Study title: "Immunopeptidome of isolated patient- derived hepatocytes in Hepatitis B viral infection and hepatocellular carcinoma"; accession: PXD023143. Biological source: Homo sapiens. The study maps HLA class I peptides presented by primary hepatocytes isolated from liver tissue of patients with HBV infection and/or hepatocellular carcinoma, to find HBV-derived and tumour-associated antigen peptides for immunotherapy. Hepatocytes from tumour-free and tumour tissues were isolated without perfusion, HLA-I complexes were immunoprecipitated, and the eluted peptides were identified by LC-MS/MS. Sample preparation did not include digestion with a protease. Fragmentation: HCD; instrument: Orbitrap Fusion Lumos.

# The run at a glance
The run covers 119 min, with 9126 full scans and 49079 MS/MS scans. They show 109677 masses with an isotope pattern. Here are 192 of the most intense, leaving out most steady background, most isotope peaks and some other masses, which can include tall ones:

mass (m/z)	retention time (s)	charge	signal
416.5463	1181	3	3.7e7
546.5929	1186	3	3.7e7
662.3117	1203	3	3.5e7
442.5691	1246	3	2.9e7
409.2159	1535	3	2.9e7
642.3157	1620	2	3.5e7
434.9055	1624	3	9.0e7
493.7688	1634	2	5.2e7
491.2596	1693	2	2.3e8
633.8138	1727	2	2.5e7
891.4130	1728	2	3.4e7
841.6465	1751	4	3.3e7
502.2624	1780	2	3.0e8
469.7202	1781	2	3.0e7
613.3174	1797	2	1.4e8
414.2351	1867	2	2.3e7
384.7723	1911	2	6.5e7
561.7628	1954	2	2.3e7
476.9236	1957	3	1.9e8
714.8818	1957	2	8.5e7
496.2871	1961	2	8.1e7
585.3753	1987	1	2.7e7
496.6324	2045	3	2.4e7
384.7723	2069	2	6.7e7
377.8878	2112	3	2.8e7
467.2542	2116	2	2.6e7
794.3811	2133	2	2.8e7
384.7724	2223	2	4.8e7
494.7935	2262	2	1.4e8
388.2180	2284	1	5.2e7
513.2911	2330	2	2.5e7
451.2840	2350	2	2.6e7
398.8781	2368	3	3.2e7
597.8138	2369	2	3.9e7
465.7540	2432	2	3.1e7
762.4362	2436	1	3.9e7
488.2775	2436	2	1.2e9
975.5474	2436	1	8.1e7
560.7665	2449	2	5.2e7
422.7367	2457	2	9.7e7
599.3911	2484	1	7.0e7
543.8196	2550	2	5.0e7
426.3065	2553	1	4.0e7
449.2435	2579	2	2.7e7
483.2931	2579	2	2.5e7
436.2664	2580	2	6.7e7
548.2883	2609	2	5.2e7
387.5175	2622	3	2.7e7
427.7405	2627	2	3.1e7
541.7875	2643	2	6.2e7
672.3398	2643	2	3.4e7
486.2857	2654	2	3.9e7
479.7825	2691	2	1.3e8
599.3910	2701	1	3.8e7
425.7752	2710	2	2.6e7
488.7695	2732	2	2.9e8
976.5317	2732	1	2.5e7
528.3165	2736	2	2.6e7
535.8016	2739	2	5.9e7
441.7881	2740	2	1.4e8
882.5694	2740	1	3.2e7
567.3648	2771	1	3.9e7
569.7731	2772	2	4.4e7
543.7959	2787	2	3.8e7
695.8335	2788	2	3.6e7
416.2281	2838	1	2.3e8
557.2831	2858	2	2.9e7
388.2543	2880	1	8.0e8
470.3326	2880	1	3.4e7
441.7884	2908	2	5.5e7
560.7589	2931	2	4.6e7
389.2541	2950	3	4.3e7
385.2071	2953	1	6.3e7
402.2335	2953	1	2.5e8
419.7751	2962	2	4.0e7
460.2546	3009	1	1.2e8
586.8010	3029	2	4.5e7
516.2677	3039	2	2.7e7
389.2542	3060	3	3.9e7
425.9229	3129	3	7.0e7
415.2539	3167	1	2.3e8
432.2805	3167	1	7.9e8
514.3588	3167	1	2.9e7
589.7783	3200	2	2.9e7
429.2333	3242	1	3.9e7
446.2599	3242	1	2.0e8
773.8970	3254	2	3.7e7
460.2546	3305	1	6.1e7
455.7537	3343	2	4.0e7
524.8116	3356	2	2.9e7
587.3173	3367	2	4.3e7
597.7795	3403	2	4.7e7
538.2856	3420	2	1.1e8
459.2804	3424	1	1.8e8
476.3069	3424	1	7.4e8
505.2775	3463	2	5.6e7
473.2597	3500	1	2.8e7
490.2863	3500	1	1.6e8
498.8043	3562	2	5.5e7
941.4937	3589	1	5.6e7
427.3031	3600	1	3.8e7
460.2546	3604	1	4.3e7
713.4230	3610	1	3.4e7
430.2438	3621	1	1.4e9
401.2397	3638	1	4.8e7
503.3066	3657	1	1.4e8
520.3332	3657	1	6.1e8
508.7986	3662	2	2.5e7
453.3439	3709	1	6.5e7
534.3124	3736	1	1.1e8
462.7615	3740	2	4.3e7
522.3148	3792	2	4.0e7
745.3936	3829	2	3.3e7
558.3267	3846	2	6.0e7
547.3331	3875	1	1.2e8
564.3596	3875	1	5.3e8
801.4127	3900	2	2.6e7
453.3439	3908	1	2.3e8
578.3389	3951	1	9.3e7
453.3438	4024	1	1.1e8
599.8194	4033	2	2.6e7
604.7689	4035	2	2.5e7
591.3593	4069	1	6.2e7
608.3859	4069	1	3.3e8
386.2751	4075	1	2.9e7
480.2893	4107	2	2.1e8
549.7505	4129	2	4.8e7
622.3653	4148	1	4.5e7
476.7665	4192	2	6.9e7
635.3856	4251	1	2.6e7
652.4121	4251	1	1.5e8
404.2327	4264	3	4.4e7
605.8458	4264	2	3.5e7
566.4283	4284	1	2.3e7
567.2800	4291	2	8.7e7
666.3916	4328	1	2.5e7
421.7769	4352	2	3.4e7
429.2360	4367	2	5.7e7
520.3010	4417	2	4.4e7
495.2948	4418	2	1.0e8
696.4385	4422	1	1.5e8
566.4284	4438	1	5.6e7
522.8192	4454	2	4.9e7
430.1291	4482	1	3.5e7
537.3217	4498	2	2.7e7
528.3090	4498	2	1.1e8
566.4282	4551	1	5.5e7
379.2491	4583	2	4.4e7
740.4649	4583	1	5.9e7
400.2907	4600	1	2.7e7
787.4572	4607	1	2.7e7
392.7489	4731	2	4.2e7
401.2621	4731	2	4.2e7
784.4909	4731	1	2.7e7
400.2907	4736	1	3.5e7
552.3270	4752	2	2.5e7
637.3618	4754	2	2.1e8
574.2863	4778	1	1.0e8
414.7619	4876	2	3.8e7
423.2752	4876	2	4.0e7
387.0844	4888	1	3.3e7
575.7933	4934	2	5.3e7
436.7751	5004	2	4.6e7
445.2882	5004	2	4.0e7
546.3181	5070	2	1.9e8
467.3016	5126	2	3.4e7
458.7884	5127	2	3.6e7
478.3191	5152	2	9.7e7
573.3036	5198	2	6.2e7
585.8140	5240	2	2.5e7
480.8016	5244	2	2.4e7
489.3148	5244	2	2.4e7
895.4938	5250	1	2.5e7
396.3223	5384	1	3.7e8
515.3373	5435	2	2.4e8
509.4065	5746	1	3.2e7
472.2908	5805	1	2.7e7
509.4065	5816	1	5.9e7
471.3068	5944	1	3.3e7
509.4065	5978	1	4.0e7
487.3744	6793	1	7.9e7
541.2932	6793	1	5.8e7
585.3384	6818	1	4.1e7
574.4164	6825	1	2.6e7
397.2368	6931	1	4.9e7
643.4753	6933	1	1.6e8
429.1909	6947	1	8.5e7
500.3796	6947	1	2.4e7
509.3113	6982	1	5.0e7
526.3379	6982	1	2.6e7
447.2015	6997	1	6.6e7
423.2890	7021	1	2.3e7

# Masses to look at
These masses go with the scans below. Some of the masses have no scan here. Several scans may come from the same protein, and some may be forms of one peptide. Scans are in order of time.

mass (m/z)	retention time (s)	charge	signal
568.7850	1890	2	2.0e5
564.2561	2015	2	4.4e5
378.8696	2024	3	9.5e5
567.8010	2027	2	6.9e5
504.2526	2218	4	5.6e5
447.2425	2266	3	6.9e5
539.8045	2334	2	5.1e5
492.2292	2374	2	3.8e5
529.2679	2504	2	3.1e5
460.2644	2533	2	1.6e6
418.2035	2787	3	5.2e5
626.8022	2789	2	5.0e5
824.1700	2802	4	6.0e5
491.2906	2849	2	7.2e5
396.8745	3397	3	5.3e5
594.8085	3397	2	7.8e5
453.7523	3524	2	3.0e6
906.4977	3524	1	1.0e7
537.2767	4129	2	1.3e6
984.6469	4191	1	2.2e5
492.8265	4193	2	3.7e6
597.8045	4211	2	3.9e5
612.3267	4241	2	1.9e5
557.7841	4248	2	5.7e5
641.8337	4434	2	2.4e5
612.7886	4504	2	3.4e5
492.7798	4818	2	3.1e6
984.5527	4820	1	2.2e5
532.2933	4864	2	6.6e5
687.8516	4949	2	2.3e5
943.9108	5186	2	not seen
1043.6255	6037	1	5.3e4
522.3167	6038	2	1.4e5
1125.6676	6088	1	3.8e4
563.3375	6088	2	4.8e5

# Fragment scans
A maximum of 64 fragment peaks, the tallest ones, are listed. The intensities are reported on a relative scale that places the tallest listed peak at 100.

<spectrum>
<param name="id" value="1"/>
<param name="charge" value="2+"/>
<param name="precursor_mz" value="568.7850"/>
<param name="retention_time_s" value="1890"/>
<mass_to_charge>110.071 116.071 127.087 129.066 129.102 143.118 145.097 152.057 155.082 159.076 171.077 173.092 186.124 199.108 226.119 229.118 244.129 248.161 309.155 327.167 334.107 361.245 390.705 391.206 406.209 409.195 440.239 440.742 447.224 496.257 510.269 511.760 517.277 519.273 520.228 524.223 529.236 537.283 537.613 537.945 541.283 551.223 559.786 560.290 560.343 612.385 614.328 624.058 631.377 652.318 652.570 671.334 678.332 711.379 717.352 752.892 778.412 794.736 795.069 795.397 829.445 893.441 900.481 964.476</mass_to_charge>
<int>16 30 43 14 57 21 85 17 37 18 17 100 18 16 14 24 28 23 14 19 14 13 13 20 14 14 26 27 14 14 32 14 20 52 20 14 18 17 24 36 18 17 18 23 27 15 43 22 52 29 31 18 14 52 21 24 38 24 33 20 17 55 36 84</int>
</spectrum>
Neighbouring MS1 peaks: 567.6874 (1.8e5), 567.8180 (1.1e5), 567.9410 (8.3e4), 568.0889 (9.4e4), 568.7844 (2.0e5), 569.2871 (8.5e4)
Peak identities:
m/z 129.102: y1-H2O
m/z 145.097: a2
m/z 155.082: b2-H2O
m/z 173.092: b2
m/z 226.119: b3-H2O
m/z 244.129: b3
m/z 248.161: y2
m/z 334.107: int(ADM[+15.9949])
m/z 361.245: y3
m/z 447.224: y8²⁺
m/z 560.343: y5
m/z 631.377: y6
m/z 778.412: y7
m/z 829.445: y8-CH4SO
m/z 893.441: y8
m/z 900.481: y9-CH4SO
m/z 964.476: y9
Shortlist: {"TAADM[+15.9949]AAQITK": 0.99}

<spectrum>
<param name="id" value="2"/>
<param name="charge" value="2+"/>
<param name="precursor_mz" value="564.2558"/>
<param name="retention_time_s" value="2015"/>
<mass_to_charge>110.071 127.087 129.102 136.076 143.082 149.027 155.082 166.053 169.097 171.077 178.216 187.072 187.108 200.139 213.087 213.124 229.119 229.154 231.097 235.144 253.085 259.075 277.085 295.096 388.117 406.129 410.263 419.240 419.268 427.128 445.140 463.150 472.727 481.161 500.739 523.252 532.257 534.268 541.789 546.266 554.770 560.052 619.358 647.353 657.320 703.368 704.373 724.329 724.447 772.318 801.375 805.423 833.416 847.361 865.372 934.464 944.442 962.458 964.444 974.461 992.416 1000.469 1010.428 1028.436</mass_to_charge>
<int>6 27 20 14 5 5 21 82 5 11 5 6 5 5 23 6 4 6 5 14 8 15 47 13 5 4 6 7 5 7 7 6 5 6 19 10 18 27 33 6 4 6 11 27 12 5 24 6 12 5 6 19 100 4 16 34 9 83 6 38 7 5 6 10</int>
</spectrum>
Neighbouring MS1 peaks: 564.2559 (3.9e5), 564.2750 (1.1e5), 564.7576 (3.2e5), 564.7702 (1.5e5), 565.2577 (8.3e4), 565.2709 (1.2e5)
Peak identities:
m/z 136.076: imm Y
m/z 166.053: y1
m/z 187.072: int(GE)
m/z 229.119: int(DI)
m/z 231.097: y2-CH4SO
m/z 235.144: a2
m/z 277.085: y2-H2O
m/z 295.096: y2
m/z 406.129: y3-H2O
m/z 419.240: b3
m/z 463.150: y4-H2O
m/z 472.727: b8-H2O²⁺
m/z 481.161: y4
m/z 532.257: parent-CH4SO²⁺
m/z 534.268: b4
m/z 619.358: a5
m/z 647.353: b5
m/z 704.373: b6
m/z 801.375: y7-CH4SO
m/z 805.423: a7
m/z 833.416: b7
m/z 847.361: y7-H2O
m/z 865.372: y7
m/z 934.464: a8
m/z 944.442: b8-H2O
m/z 962.458: b8
m/z 964.444: y8-CH4SO
m/z 1010.428: y8-H2O
m/z 1028.436: y8
Shortlist: {"VYRDIGEEM[+15.9949]": 0.99}

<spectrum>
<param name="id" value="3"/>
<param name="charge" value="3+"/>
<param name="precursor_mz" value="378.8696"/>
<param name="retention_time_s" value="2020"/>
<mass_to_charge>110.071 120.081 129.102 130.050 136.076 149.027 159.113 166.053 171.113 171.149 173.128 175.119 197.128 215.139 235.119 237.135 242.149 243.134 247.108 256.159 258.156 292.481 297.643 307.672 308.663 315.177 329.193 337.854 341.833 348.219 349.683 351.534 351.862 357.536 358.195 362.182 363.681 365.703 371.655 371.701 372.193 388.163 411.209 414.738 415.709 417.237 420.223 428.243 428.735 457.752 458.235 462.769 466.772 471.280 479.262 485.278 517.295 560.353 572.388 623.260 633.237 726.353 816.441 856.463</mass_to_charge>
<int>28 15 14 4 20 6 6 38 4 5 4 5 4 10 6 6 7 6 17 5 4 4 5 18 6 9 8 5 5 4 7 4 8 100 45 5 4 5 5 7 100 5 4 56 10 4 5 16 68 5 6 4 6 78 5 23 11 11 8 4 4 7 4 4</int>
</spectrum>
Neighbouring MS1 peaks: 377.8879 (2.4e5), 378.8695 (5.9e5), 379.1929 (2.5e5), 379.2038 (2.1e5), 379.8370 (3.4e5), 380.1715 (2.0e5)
Peak identities:
m/z 166.053: y1
m/z 215.139: y2-CH4SO
m/z 258.156: b2
m/z 307.672: b5²⁺
m/z 329.193: b3
m/z 357.536: parent-CH4SO³⁺
m/z 363.681: b6-NH3²⁺
m/z 372.193: b6²⁺
m/z 420.223: b7-NH3²⁺
m/z 428.735: b7²⁺
m/z 458.235: b4
m/z 485.278: b8²⁺
m/z 726.353: b6-NH3
m/z 856.463: b7
Shortlist: {"RTAERELLM[+15.9949]": 0.99}

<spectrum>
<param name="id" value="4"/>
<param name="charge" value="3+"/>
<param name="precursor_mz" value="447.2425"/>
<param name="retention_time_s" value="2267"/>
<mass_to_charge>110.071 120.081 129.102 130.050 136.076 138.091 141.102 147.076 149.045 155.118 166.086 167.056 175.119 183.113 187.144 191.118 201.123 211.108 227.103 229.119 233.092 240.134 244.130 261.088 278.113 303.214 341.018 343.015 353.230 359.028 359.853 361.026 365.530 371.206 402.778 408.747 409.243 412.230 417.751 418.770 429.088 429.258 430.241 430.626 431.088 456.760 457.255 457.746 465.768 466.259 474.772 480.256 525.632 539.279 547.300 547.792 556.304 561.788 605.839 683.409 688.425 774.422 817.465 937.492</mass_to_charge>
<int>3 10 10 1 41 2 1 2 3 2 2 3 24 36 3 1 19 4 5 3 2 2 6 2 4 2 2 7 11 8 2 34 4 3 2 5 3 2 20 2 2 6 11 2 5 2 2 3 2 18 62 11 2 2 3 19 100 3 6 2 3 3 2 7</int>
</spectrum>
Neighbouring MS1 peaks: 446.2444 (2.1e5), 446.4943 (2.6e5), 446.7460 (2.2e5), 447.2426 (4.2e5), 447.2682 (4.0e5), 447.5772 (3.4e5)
Peak identities:
m/z 120.081: imm F
m/z 136.076: imm Y
m/z 175.119: y1
m/z 201.123: a2
m/z 211.108: b2-H2O
m/z 229.119: b2
m/z 278.113: int(YN)
m/z 303.214: y2
m/z 353.230: y5²⁺
m/z 371.206: y8³⁺
m/z 408.747: y6-H2O²⁺
m/z 417.751: y6²⁺
m/z 465.768: y7-H2O²⁺
m/z 466.259: y7-NH3²⁺
m/z 474.772: y7²⁺
m/z 547.300: y8-H2O²⁺
m/z 547.792: y8-NH3²⁺
m/z 556.304: y8²⁺
m/z 605.839: y9²⁺
m/z 688.425: y5-NH3
m/z 817.465: y6-NH3
Shortlist: {"EVYNEFVRKR": 0.99}

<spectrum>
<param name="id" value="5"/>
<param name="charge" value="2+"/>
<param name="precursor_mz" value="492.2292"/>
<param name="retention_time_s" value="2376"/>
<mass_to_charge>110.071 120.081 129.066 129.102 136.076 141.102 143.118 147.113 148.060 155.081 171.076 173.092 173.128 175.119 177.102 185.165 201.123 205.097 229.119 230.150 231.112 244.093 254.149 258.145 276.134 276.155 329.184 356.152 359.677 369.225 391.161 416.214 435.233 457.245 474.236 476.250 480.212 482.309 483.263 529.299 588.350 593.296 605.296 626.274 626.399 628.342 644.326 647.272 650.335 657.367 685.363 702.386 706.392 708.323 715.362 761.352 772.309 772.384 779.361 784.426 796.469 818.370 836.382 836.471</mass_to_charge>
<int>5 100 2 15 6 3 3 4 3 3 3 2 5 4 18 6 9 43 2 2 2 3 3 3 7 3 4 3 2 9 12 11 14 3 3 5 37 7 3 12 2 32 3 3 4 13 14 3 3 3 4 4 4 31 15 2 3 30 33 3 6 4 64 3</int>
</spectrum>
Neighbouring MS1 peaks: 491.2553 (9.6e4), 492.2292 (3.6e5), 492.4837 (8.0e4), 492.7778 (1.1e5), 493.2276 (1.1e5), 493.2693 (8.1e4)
Peak identities:
m/z 120.081: imm F
m/z 129.066: int(GA)
m/z 129.102: y1-H2O
m/z 147.113: y1
m/z 177.102: a2
m/z 201.123: int(DI-CO)
m/z 205.097: b2
m/z 229.119: int(DI)
m/z 244.093: int(GAD)
m/z 258.145: y2-H2O
m/z 276.134: b3
m/z 276.155: y2
m/z 391.161: b4
m/z 416.214: y4-CH4SO
m/z 480.212: y4
m/z 529.299: y5-CH4SO
m/z 593.296: y5
m/z 644.326: y6-CH4SO
m/z 708.323: y6
m/z 715.362: y7-CH4SO
m/z 761.352: y7-H2O
m/z 772.384: y8-CH4SO
m/z 779.361: y7
m/z 818.370: y8-H2O
m/z 836.382: y8
Shortlist: {"FGADIGM[+15.9949]EK": 0.99}

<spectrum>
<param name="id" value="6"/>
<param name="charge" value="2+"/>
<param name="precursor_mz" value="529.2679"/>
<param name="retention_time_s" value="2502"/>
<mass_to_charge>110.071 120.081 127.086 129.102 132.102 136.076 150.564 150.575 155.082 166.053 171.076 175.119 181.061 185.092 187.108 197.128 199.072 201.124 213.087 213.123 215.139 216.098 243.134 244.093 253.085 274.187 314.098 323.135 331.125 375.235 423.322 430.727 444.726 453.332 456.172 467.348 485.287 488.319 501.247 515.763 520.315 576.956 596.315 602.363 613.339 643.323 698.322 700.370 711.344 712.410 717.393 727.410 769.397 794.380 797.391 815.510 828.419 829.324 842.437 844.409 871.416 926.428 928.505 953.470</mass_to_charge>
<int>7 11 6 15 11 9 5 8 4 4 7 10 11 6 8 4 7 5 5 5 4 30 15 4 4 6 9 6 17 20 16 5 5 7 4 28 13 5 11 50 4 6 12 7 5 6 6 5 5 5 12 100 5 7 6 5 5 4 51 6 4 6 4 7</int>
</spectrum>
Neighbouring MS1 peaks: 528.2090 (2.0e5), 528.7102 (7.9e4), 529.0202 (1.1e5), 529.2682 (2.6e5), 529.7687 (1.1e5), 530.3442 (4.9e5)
Peak identities:
m/z 175.119: y1
m/z 185.092: a2
m/z 213.087: b2
m/z 274.187: y2
m/z 323.135: b3-H2O
m/z 375.235: y3
m/z 456.172: b4
m/z 488.319: y4
m/z 602.363: y5
m/z 717.393: y6
m/z 828.419: y7-NH3
Shortlist: {"[-17.0265]-QTQDNITVR": 0.90}
Probable second peptide in the scan: SQDPNRVEL, 2+, precursor 529.27. Ions: y1 132.102, b2 216.098, b3 331.125, b6 698.322, y6 727.410, b7 797.391, y7 842.437, b8 926.428

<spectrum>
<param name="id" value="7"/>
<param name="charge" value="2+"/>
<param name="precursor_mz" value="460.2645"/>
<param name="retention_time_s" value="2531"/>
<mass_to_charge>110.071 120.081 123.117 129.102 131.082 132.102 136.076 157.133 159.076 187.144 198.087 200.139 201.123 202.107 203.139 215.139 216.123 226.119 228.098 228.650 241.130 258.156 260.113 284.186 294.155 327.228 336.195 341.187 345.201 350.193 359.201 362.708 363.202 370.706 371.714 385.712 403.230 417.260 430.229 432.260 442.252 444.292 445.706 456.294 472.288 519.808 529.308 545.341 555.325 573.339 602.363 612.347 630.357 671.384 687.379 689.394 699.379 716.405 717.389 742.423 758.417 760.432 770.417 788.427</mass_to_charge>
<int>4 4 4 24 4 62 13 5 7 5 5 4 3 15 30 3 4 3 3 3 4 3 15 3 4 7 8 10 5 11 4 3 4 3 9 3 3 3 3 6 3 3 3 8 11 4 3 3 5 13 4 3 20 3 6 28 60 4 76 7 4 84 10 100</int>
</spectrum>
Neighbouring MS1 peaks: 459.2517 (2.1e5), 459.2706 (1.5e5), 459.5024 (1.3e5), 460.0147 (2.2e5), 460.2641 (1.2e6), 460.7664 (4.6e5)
Peak identities:
m/z 131.082: int(TG-CO)
m/z 132.102: y1
m/z 159.076: int(TG)
m/z 187.144: int(TL-CO)
m/z 203.139: y2
m/z 215.139: int(TL)
m/z 241.130: b2-NH3
m/z 258.156: b2
m/z 350.193: b7-H2O²⁺
m/z 359.201: b3
m/z 385.712: b8-H2O²⁺
m/z 430.229: y5-H2O
m/z 444.292: a4
m/z 472.288: b4
m/z 545.341: a5
m/z 555.325: b5-H2O
m/z 573.339: b5
m/z 602.363: a6
m/z 612.347: b6-H2O
m/z 630.357: b6
m/z 689.394: a7
m/z 699.379: b7-H2O
m/z 717.389: b7
m/z 760.432: a8
m/z 770.417: b8-H2O
m/z 788.427: b8
Shortlist: {"TRTLTGSAL": 0.99}

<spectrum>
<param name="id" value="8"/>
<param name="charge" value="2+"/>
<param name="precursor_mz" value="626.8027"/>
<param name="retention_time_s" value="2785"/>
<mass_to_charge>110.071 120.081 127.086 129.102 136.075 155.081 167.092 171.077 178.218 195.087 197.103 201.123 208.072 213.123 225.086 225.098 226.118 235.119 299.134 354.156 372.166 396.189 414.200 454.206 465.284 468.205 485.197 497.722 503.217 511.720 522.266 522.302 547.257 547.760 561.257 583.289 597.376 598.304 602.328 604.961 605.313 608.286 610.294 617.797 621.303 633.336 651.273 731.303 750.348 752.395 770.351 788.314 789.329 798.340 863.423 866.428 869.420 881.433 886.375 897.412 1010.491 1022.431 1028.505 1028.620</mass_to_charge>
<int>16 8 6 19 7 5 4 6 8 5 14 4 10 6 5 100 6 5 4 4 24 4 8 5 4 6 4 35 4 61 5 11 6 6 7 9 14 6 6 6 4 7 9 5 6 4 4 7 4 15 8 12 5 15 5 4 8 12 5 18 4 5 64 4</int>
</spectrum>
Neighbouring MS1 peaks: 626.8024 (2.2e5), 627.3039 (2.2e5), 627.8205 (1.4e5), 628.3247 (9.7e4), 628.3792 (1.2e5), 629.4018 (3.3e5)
Peak identities:
m/z 110.071: imm H
m/z 120.081: imm F
m/z 127.086: int(GP-CO)
m/z 155.081: int(GP)
m/z 197.103: a2
m/z 225.098: b2
m/z 235.119: int(PH)
m/z 354.156: b3-H2O
m/z 372.166: b3
m/z 465.284: y4
m/z 511.720: b9²⁺
m/z 522.302: y5
m/z 561.257: b10²⁺
m/z 583.289: y10²⁺
m/z 617.797: parent-H2O²⁺
m/z 633.336: y6-H2O
m/z 731.303: b6
m/z 752.395: y7
m/z 788.314: b7
m/z 863.423: y8-H2O
m/z 881.433: y8
m/z 1010.491: y9-H2O
m/z 1022.431: b9
m/z 1028.505: y9
Shortlist: {"SHFETEGPHVL": 0.99}

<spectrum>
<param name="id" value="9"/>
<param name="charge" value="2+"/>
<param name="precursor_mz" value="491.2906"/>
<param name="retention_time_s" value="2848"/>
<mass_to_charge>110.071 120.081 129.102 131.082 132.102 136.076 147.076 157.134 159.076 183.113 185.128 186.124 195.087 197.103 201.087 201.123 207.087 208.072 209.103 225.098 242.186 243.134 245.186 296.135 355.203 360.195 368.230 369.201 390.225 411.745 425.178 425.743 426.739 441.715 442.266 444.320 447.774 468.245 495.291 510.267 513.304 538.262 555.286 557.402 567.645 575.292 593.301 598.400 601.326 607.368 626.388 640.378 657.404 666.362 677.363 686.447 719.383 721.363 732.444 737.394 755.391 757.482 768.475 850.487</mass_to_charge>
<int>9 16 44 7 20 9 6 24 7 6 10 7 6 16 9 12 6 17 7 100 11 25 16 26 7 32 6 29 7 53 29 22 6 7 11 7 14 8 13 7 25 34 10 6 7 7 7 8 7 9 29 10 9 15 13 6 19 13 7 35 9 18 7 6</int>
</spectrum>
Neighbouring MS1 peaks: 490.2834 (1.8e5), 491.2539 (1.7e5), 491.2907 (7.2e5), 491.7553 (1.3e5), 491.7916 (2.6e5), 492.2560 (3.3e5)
Peak identities:
m/z 110.071: imm H
m/z 132.102: y1
m/z 157.134: int(AI-CO)
m/z 185.128: int(AI)
m/z 197.103: a2
m/z 201.087: int(AE)
m/z 207.087: b2-H2O
m/z 209.103: int(HA)
m/z 225.098: b2
m/z 242.186: int(IK)
m/z 243.134: int(EI)
m/z 245.186: y2
m/z 296.135: b3
m/z 360.195: b7-H2O²⁺
m/z 369.201: b7²⁺
m/z 425.178: b4
m/z 425.743: b8²⁺
m/z 442.266: int(AEIK)
m/z 444.320: y4
m/z 447.774: y8²⁺
m/z 510.267: a5
m/z 538.262: b5
m/z 557.402: y5
m/z 666.362: b6
m/z 686.447: y6
m/z 719.383: b7-H2O
m/z 737.394: b7
m/z 757.482: y7
Shortlist: {"SHAEIKAII": 0.99}

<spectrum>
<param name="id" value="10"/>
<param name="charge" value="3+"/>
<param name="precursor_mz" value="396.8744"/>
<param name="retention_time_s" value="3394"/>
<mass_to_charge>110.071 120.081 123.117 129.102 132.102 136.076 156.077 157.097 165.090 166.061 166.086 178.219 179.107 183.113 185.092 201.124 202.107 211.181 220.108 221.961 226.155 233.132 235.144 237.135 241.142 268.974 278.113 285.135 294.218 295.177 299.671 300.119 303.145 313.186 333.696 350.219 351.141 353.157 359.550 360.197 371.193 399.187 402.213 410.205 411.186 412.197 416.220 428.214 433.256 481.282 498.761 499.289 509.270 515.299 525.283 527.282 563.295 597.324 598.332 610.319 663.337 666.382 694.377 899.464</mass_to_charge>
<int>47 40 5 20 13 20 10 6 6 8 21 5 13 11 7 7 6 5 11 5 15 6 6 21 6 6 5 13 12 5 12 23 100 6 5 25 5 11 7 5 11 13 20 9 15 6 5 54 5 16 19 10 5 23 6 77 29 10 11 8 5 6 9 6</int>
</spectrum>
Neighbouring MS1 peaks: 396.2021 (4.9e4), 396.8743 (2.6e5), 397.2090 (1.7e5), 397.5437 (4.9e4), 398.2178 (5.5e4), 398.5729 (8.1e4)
Peak identities:
m/z 110.071: imm H
m/z 120.081: imm F
m/z 157.097: b3²⁺
m/z 166.086: y1
m/z 185.092: int(PS)
m/z 226.155: b2
m/z 237.135: int(VH)
m/z 285.135: y2-H2O
m/z 295.177: b3-H2O
m/z 300.119: int(PSD)
m/z 303.145: y2
m/z 313.186: b3
m/z 350.219: int(LVH)
m/z 360.197: int(VM[+15.9949]L)
m/z 399.187: int(PSDV)
m/z 402.213: y3
m/z 410.205: b4-H2O
m/z 411.186: b4-NH3
m/z 428.214: b4
m/z 499.289: a5
m/z 509.270: b5-H2O
m/z 515.299: y4
m/z 527.282: b5
m/z 598.332: y5-CH4SO
m/z 610.319: b6-CH4SO
m/z 899.464: y8-CH4SO
Shortlist: {"KPSDVM[+15.9949]LVHF": 0.99}

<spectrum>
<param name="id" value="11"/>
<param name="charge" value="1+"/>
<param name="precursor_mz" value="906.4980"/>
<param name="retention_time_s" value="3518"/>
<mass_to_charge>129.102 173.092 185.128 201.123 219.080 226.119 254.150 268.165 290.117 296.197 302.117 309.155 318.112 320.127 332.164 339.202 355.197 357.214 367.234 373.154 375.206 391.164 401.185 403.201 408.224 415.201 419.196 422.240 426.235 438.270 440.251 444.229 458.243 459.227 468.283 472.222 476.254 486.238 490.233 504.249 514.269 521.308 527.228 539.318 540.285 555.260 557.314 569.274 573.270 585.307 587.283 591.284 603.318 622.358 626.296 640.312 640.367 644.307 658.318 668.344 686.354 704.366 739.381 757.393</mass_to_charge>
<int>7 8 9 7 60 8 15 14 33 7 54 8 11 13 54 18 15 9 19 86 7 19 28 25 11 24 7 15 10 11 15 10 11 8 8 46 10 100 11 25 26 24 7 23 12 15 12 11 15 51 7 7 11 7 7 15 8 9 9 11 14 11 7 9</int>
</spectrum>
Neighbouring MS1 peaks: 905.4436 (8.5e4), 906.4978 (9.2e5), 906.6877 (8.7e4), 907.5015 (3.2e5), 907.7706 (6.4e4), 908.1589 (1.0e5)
Peak identities:
m/z 185.128: b2
m/z 268.165: b3-CH4SO
m/z 290.117: int(AM[+15.9949]A)
m/z 302.117: int(M[+15.9949]AT-H2O)
m/z 320.127: int(M[+15.9949]AT)
m/z 332.164: b3
m/z 339.202: b4-CH4SO
m/z 375.206: a4
m/z 391.164: int(AM[+15.9949]AT)
m/z 403.201: b4
m/z 419.196: int(M[+15.9949]ATV)
m/z 440.251: b5-CH4SO
m/z 476.254: a5
m/z 486.238: b5-H2O
m/z 504.249: b5
m/z 539.318: b6-CH4SO
m/z 585.307: b6-H2O
m/z 603.318: b6
m/z 640.367: b7-CH4SO
m/z 686.354: b7-H2O
m/z 704.366: b7
m/z 757.393: b8-H2O
Shortlist: {"IAM[+15.9949]ATVTAL": 0.98}

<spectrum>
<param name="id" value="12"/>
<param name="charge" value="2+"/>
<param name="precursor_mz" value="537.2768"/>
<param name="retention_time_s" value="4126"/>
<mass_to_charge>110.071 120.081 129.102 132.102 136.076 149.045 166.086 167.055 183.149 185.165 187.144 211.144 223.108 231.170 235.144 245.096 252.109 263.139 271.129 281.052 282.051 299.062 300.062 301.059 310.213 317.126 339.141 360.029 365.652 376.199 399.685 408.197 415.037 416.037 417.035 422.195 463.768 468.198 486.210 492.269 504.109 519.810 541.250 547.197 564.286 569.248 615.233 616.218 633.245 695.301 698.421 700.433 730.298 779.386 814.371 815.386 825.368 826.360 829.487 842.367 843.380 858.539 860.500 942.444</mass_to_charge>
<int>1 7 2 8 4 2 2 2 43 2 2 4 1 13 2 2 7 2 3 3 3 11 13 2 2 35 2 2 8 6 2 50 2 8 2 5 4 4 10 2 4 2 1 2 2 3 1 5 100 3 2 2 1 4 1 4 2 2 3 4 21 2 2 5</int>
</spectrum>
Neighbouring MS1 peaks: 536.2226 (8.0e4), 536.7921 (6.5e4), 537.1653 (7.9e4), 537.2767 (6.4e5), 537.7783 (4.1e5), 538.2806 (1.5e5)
Peak identities:
m/z 110.071: imm H
m/z 120.081: imm F
m/z 132.102: y1
m/z 183.149: int(PI-CO)
m/z 211.144: int(PI)
m/z 231.170: y2
m/z 245.096: int(M[+15.9949]P)
m/z 252.109: b2
m/z 310.213: int(PIV)
m/z 317.126: b5²⁺
m/z 339.141: b3
m/z 365.652: b6²⁺
m/z 422.195: b7²⁺
m/z 468.198: b4-H2O
m/z 486.210: b4
m/z 569.248: b5-CH4SO
m/z 615.233: b5-H2O
m/z 616.218: b5-NH3
m/z 633.245: b5
m/z 730.298: b6
m/z 779.386: b7-CH4SO
m/z 815.386: a7
m/z 825.368: b7-H2O
m/z 826.360: b7-NH3
m/z 843.380: b7
m/z 942.444: b8
Shortlist: {"NHSFM[+15.9949]PIVL": 0.99}

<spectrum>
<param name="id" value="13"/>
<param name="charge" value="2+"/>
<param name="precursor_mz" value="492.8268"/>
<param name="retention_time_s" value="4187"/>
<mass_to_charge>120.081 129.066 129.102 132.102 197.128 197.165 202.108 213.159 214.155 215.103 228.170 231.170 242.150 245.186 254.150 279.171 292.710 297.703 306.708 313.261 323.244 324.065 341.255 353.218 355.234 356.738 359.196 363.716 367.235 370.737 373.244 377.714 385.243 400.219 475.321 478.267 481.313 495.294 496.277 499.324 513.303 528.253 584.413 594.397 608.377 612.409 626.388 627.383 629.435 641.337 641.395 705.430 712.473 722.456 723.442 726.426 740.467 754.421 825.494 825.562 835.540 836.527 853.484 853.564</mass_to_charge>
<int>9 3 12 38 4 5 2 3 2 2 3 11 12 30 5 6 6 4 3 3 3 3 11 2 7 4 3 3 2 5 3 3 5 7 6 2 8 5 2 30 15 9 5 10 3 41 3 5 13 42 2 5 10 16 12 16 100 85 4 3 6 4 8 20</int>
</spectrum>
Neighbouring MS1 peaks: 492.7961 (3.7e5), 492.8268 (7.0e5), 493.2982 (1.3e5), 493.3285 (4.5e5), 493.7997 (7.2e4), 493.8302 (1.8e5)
Peak identities:
m/z 132.102: y1
m/z 213.159: int(VI)
m/z 214.155: int(IQ-CO)
m/z 228.170: b2
m/z 242.150: int(IQ)
m/z 245.186: y2
m/z 297.703: b6-H2O²⁺
m/z 306.708: b6²⁺
m/z 313.261: a3
m/z 323.244: b3-H2O
m/z 341.255: b3
m/z 355.234: y3-H2O
m/z 370.737: b7²⁺
m/z 373.244: y3
m/z 385.243: int(IGTI)
m/z 400.219: int(GTIQ)
m/z 481.313: b5-H2O
m/z 499.324: b5
m/z 584.413: a6
m/z 594.397: b6-H2O
m/z 612.409: b6
m/z 626.388: y6-H2O
m/z 712.473: a7
m/z 722.456: b7-H2O
m/z 723.442: b7-NH3
m/z 740.467: b7
m/z 835.540: b8-H2O
m/z 836.527: b8-NH3
Shortlist: {"KVIGTIQIL": 0.99}

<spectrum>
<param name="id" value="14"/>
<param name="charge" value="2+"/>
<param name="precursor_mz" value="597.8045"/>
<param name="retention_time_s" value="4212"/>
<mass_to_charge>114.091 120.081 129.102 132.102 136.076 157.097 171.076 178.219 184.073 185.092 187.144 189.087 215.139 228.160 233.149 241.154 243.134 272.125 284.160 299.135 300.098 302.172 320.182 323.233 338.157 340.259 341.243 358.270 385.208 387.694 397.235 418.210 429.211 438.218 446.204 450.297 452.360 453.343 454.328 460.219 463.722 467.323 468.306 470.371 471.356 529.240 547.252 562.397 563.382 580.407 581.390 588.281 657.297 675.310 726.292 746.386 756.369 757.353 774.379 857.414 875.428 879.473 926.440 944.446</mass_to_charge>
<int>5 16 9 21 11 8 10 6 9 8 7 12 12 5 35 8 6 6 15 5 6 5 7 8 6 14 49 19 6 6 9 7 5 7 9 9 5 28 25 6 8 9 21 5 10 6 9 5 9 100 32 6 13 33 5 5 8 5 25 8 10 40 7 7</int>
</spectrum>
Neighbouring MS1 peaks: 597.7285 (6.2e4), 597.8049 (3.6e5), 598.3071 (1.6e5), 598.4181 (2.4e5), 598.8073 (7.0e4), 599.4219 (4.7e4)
Peak identities:
m/z 114.091: y1-H2O
m/z 120.081: imm F
m/z 132.102: y1
m/z 157.097: a2
m/z 185.092: b2
m/z 215.139: y2-H2O
m/z 233.149: y2
m/z 299.135: b3
m/z 302.172: y3-H2O
m/z 320.182: y3
m/z 418.210: a4
m/z 446.204: b4
m/z 460.219: int(PNFT)
m/z 529.240: b5-H2O
m/z 547.252: b5
m/z 588.281: int(PNFTQ)
m/z 657.297: b6-H2O
m/z 675.310: b6
m/z 746.386: a7
m/z 756.369: b7-H2O
m/z 757.353: b7-NH3
m/z 774.379: b7
m/z 857.414: b8-H2O
m/z 875.428: b8
m/z 944.446: b9-H2O
Shortlist: {"SPNFTQVTSTL": 0.99}

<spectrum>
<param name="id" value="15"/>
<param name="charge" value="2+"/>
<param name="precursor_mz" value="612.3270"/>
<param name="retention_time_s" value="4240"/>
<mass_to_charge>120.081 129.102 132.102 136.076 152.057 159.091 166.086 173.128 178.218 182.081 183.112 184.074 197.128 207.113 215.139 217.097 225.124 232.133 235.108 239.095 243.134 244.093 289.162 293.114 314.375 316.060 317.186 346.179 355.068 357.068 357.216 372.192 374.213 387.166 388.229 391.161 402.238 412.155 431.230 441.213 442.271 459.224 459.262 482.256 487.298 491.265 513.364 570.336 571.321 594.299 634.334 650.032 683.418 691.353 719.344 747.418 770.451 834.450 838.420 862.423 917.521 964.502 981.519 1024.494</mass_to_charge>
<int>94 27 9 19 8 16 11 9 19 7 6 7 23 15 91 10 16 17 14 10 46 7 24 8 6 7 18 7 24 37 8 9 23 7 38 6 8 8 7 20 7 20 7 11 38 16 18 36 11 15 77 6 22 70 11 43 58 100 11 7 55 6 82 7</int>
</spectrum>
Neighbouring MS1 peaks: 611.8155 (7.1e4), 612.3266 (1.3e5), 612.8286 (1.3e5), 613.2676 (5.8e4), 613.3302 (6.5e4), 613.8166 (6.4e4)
Peak identities:
m/z 120.081: imm F
m/z 207.113: int(FS-CO)
m/z 215.139: a2
m/z 217.097: int(FS-H2O)
m/z 225.124: b2-H2O
m/z 235.108: int(FS)
m/z 243.134: b2
m/z 289.162: y2
m/z 346.179: int(M[+15.9949]VV)
m/z 372.192: b3-H2O
m/z 374.213: y6²⁺
m/z 388.229: y3
m/z 459.224: b4-H2O
m/z 459.262: y8-CH4SO²⁺
m/z 482.256: y8-H2O²⁺
m/z 487.298: y4
m/z 491.265: y8²⁺
m/z 570.336: y5-CH4SO
m/z 634.334: y5
m/z 683.418: y6-CH4SO
m/z 719.344: b6-H2O
m/z 747.418: y6
m/z 770.451: y7-CH4SO
m/z 834.450: y7
m/z 917.521: y8-CH4SO
m/z 981.519: y8
Shortlist: {"ELFSLM[+15.9949]VVNR": 0.99}

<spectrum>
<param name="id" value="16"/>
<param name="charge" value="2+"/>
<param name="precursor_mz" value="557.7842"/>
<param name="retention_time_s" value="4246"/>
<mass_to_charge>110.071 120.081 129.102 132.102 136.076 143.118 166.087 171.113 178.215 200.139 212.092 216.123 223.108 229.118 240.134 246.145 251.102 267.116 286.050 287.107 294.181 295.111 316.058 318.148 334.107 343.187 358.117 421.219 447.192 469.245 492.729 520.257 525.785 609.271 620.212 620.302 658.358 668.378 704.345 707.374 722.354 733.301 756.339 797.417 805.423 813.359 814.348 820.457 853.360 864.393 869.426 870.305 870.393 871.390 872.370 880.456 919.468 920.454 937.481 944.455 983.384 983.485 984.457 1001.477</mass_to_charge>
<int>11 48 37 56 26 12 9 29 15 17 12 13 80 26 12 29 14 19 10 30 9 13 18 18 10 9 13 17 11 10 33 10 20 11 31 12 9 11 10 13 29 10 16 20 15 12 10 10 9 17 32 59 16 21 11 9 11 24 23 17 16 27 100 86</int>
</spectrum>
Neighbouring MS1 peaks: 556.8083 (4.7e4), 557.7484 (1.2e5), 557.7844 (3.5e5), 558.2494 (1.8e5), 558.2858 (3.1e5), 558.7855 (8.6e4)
Peak identities:
m/z 120.081: imm F
m/z 132.102: y1
m/z 143.118: a2
m/z 171.113: b2
m/z 229.118: y2-NH3
m/z 246.145: y2
m/z 318.148: b3
m/z 334.107: int(GM[+15.9949]E)
m/z 447.192: b4
m/z 492.729: y8-NH3²⁺
m/z 525.785: parent-CH4SO²⁺
m/z 658.358: b6-CH4SO
m/z 668.378: y5
m/z 704.345: b6-H2O
m/z 722.354: b6
m/z 797.417: y6
m/z 805.423: b7-CH4SO
m/z 869.426: b7
m/z 880.456: y7-CH4SO
m/z 919.468: b8-CH4SO
m/z 937.481: y8-CH4SO
m/z 944.455: y7
m/z 984.457: y8-NH3
m/z 1001.477: y8
Shortlist: {"IGM[+15.9949]EKFFNI": 0.99}

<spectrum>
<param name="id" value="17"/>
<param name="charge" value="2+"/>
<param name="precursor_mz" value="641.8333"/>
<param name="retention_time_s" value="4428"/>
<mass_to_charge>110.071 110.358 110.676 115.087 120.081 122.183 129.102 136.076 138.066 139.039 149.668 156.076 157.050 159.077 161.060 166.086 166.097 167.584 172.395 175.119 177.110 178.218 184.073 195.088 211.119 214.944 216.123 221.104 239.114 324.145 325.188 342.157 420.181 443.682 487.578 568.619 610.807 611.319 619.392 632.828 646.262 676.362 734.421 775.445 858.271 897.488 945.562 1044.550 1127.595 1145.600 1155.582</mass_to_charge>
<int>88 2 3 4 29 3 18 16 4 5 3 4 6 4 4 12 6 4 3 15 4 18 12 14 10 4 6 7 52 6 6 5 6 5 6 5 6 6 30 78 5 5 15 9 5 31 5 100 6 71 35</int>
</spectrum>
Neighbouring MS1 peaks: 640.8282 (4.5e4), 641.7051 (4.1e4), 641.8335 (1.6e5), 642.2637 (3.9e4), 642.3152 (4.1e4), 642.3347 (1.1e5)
Peak identities:
m/z 110.071: imm H
m/z 120.081: imm F
m/z 136.076: imm Y
m/z 175.119: y1
m/z 211.119: a2
m/z 221.104: b2-H2O
m/z 239.114: b2
m/z 619.392: y5
m/z 632.828: parent-H2O²⁺
m/z 646.262: b5-H2O
m/z 734.421: y6
m/z 897.488: y7
m/z 1044.550: y8
m/z 1127.595: y9-H2O
m/z 1145.600: y9
Shortlist: {"HTFYDFIIAR": 0.99}

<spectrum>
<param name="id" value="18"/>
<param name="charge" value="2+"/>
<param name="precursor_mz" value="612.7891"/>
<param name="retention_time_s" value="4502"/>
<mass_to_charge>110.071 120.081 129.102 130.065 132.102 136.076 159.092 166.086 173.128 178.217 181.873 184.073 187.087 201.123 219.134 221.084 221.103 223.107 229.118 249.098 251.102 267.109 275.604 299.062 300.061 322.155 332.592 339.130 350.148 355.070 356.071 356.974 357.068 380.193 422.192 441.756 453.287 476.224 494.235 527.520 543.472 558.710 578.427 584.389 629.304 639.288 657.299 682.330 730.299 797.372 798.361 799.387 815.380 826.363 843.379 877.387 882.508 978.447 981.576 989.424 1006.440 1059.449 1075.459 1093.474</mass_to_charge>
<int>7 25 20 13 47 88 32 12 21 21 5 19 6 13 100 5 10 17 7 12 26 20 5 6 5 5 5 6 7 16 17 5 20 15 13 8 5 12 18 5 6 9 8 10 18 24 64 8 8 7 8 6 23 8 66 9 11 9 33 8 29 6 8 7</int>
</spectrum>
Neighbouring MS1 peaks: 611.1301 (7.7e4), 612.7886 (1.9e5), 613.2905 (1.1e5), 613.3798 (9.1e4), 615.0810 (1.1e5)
Peak identities:
m/z 110.071: imm H
m/z 132.102: y1
m/z 136.076: imm Y
m/z 159.092: imm W
m/z 201.123: y2-H2O
m/z 219.134: y2
m/z 223.107: int(YS-CO)
m/z 249.098: b2-H2O
m/z 251.102: int(YS)
m/z 267.109: b2
m/z 322.155: int(YW-CO)
m/z 350.148: int(YW)
m/z 380.193: b3
m/z 422.192: b6²⁺
m/z 476.224: b4-H2O
m/z 494.235: b4
m/z 629.304: a5
m/z 639.288: b5-H2O
m/z 657.299: b5
m/z 815.380: a6
m/z 843.379: b6
m/z 978.447: a7
m/z 989.424: b7-NH3
m/z 1006.440: b7
m/z 1075.459: b8-H2O
m/z 1093.474: b8
Shortlist: {"EHLNYWYSL": 0.99}

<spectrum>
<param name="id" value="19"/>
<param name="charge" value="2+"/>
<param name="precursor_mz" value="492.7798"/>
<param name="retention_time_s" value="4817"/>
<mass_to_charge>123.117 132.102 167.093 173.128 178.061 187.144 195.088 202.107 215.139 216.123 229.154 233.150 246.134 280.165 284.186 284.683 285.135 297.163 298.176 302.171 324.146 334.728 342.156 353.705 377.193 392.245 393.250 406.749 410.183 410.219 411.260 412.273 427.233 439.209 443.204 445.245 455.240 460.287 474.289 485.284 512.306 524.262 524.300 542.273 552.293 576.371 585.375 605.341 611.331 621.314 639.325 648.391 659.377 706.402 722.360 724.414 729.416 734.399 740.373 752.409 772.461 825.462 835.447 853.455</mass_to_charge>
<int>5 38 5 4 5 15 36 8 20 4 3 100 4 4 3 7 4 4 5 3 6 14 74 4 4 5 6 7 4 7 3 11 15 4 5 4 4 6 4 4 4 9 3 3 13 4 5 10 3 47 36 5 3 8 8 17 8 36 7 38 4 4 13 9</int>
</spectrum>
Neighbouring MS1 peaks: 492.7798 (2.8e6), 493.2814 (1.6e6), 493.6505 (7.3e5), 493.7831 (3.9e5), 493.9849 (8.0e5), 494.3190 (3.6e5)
Peak identities:
m/z 132.102: y1
m/z 167.093: a2
m/z 195.088: b2
m/z 215.139: y2-H2O
m/z 233.150: y2
m/z 280.165: int(PLS-H2O)
m/z 285.135: int(HF)
m/z 298.176: int(PLS)
m/z 302.171: int(SIT)
m/z 324.146: b3-H2O
m/z 342.156: b3
m/z 411.260: int(PLSI)
m/z 427.233: b8²⁺
m/z 439.209: b4
m/z 445.245: int(FPLS)
m/z 512.306: int(PLSIT)
m/z 524.300: a5
m/z 552.293: b5
m/z 611.331: a6
m/z 621.314: b6-H2O
m/z 639.325: b6
m/z 724.414: a7
m/z 734.399: b7-H2O
m/z 752.409: b7
m/z 772.461: y7-H2O
m/z 825.462: a8
m/z 835.447: b8-H2O
m/z 853.455: b8
Shortlist: {"GHFPLSITL": 0.99}

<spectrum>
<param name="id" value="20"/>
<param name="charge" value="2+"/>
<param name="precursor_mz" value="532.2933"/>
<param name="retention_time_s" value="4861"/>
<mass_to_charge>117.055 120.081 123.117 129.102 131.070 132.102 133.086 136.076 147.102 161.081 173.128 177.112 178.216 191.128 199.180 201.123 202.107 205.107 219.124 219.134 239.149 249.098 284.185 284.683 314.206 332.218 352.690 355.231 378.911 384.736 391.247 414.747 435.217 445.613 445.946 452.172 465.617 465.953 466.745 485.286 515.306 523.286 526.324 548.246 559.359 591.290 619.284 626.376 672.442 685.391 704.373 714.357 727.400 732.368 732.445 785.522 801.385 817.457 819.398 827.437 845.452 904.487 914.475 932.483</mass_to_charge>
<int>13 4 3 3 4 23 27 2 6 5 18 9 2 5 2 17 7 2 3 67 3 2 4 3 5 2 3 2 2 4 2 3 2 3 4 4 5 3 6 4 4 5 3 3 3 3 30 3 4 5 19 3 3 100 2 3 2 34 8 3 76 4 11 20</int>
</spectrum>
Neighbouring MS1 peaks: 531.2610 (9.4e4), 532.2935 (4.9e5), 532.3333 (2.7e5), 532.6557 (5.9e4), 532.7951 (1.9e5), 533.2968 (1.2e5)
Peak identities:
m/z 120.081: imm F
m/z 132.102: y1
m/z 201.123: y2-H2O
m/z 219.134: y2
m/z 314.206: y3-H2O
m/z 332.218: y3
m/z 466.745: b8²⁺
m/z 523.286: parent-H2O²⁺
m/z 548.246: b4
m/z 591.290: a5
m/z 619.284: b5
m/z 704.373: a6
m/z 714.357: b6-H2O
m/z 732.368: b6
m/z 817.457: a7
m/z 827.437: b7-H2O
m/z 845.452: b7
m/z 904.487: a8
m/z 914.475: b8-H2O
m/z 932.483: b8
Shortlist: {"ERDFALLSL": 0.98}

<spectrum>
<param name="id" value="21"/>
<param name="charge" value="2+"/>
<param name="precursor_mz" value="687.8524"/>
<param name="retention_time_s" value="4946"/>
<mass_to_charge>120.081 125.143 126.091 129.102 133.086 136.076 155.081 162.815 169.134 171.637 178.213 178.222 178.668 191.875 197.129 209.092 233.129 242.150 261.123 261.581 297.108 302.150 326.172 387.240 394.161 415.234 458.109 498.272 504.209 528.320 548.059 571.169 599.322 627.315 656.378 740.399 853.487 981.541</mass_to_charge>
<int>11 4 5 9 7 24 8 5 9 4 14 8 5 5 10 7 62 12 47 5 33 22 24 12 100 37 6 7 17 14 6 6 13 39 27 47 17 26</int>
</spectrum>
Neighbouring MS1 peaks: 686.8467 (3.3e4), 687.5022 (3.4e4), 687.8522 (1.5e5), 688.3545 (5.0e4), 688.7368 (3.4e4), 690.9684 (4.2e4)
Peak identities:
m/z 120.081: imm F
m/z 155.081: b2
m/z 169.134: int(PV-CO)
m/z 197.129: int(PV)
m/z 242.150: int(LQ)
m/z 302.150: b3
m/z 326.172: int(PVE)
m/z 394.161: y3
m/z 498.272: b5
m/z 504.209: y4-H2O
m/z 599.322: a6
m/z 627.315: b6
m/z 740.399: b7
m/z 853.487: b8
m/z 981.541: b9
Shortlist: {"GPFPVELLQDIM[+15.9949]": 0.99}

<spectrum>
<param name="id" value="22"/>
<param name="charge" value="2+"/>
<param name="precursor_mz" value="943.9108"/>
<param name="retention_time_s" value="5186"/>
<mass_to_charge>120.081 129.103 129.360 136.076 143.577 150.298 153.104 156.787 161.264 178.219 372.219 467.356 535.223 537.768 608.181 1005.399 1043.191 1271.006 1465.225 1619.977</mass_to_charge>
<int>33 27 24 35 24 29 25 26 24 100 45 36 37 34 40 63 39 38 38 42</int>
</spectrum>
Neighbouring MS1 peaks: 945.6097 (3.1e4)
Peak identities: no ion series assigned
Shortlist: unassigned

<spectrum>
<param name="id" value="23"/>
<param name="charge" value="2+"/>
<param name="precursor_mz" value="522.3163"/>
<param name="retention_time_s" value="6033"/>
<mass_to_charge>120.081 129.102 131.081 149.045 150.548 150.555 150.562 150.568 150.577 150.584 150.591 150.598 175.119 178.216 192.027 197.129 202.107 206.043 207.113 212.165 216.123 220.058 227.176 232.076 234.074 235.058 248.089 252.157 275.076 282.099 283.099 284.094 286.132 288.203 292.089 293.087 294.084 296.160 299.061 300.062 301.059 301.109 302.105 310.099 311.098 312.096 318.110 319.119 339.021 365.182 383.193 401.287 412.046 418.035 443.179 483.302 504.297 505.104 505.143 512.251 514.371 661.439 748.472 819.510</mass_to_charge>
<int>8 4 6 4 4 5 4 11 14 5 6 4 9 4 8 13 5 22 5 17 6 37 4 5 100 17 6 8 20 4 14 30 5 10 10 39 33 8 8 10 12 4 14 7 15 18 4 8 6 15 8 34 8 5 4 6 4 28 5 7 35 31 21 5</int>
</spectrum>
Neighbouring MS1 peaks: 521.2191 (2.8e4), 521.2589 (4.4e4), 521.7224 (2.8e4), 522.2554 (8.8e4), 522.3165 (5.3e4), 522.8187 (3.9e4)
Peak identities:
m/z 120.081: imm F
m/z 175.119: y1
m/z 197.129: a2
m/z 207.113: b2-H2O
m/z 288.203: y2
m/z 296.160: b3
m/z 365.182: b4-H2O
m/z 383.193: b4
m/z 401.287: y3
m/z 512.251: b5-H2O
m/z 514.371: y4
m/z 661.439: y5
m/z 748.472: y6
m/z 819.510: y7
Shortlist: {"[-17.0265]-QIASFILLR": 0.99}

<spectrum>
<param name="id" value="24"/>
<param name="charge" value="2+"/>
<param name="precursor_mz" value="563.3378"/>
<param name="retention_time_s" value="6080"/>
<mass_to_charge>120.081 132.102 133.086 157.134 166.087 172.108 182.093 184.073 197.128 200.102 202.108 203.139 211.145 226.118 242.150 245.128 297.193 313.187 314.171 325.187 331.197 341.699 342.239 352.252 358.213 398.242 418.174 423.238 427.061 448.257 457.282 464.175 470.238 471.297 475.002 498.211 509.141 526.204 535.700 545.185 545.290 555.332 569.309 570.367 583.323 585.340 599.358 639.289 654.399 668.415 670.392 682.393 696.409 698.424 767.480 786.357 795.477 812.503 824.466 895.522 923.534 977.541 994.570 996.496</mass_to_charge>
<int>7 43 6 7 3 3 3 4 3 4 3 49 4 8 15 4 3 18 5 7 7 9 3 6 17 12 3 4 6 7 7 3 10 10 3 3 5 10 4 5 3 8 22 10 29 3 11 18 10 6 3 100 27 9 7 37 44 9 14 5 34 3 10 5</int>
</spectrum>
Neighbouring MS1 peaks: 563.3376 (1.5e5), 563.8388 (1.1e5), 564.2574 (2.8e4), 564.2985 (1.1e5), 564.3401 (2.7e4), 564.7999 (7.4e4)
Peak identities:
m/z 120.081: imm F
m/z 132.102: y1
m/z 172.108: int(QA-CO)
m/z 197.128: b2
m/z 200.102: int(QA)
m/z 203.139: y2
m/z 226.118: int(PGA)
m/z 242.150: int(LQ)
m/z 245.128: int(PF)
m/z 297.193: a4
m/z 313.187: y3-H2O
m/z 314.171: y3-NH3
m/z 325.187: b4
m/z 331.197: y3
m/z 358.213: int(PFL)
m/z 470.238: int(PGAPF)
m/z 471.297: int(PFLL)
m/z 569.309: b6
m/z 583.323: int(PGAPFL)
m/z 599.358: int(PFLLQ)
m/z 654.399: a7
m/z 670.392: int(PFLLQA)
m/z 682.393: b7
m/z 767.480: a8
m/z 795.477: b8
m/z 923.534: b9
m/z 977.541: b10-NH3
m/z 994.570: b10
Shortlist: {"VPGAPFLLQAL": 0.98}

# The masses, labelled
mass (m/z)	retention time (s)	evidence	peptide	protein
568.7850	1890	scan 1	TAADM[+15.9949]AAQITK	HLA-A (or a close relative)
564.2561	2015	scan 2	VYRDIGEEM[+15.9949]	KIF1C (or a close relative)
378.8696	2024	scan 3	RTAERELLM[+15.9949]	UPF1
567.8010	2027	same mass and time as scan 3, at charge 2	RTAERELLM[+15.9949]	UPF1
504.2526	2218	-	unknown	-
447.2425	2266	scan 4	EVYNEFVRKR	DDX10
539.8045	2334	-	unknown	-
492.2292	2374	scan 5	FGADIGM[+15.9949]EK	MTHFD1 (or a close relative)
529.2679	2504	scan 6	[-17.0265]-QTQDNITVR	UPF1
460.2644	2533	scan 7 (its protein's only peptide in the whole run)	TRTLTGSAL	SLC22A7 (rests on one peptide)
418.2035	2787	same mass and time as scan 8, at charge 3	SHFETEGPHVL	C4A (or a close relative)
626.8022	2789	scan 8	SHFETEGPHVL	C4A (or a close relative)
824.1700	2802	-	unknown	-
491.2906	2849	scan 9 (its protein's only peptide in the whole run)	SHAEIKAII	UTP6 (rests on one peptide)
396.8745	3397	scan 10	KPSDVM[+15.9949]LVHF	ATXN2L
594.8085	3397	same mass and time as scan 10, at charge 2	KPSDVM[+15.9949]LVHF	ATXN2L
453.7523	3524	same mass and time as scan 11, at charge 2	IAM[+15.9949]ATVTAL	ALDOA (or a close relative)
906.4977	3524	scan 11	IAM[+15.9949]ATVTAL	ALDOA (or a close relative)
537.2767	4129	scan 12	NHSFM[+15.9949]PIVL	MT-CO2
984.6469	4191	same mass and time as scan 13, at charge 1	KVIGTIQIL	MS4A6A
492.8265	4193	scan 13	KVIGTIQIL	MS4A6A
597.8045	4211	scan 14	SPNFTQVTSTL	MS4A6A
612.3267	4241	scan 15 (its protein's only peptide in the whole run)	ELFSLM[+15.9949]VVNR	EID1 (rests on one peptide)
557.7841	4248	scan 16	IGM[+15.9949]EKFFNI	MTHFD1 (or a close relative)
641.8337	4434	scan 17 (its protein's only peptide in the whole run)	HTFYDFIIAR	FAM50B (rests on one peptide)
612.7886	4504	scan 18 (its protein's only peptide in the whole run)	EHLNYWYSL	ABCG1 (or a close relative) (rests on one peptide)
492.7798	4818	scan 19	GHFPLSITL	DDX60
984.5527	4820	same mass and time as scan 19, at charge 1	GHFPLSITL	DDX60
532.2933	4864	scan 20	ERDFALLSL	C4A (or a close relative)
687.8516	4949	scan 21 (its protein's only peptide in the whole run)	GPFPVELLQDIM[+15.9949]	BPI (rests on one peptide)
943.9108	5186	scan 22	unknown	-
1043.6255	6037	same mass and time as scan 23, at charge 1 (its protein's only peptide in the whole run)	[-17.0265]-QIASFILLR	GIMAP4 (rests on one peptide)
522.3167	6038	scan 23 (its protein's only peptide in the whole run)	[-17.0265]-QIASFILLR	GIMAP4 (rests on one peptide)
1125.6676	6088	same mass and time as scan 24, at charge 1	VPGAPFLLQAL	C4A (or a close relative)
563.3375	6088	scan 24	VPGAPFLLQAL	C4A (or a close relative)

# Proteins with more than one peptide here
- Scans 3 and 6: 2 peptides of Regulator of nonsense transcripts 1 (UPF1, Q92900). These scans cover residues 324-332 and 611-619 of its 1129 residues.
- Scans 5 and 16: 2 peptides of C-1-tetrahydrofolate synthase, cytoplasmic (MTHFD1, P11586). These scans cover residues 671-683 of its 935 residues. Each could also come from a close relative.
- Scans 8, 20 and 24: 3 peptides of Complement C4-A (C4A, P0C0L4). These scans cover residues 79-87, 379-389 and 1513-1523 of its 1744 residues. Each could also come from a close relative.
- Scans 13 and 14: 2 peptides of Membrane-spanning 4-domains subfamily A member 6A (MS4A6A, Q9H2W1). These scans cover residues 46-54 and 72-82 of its 248 residues.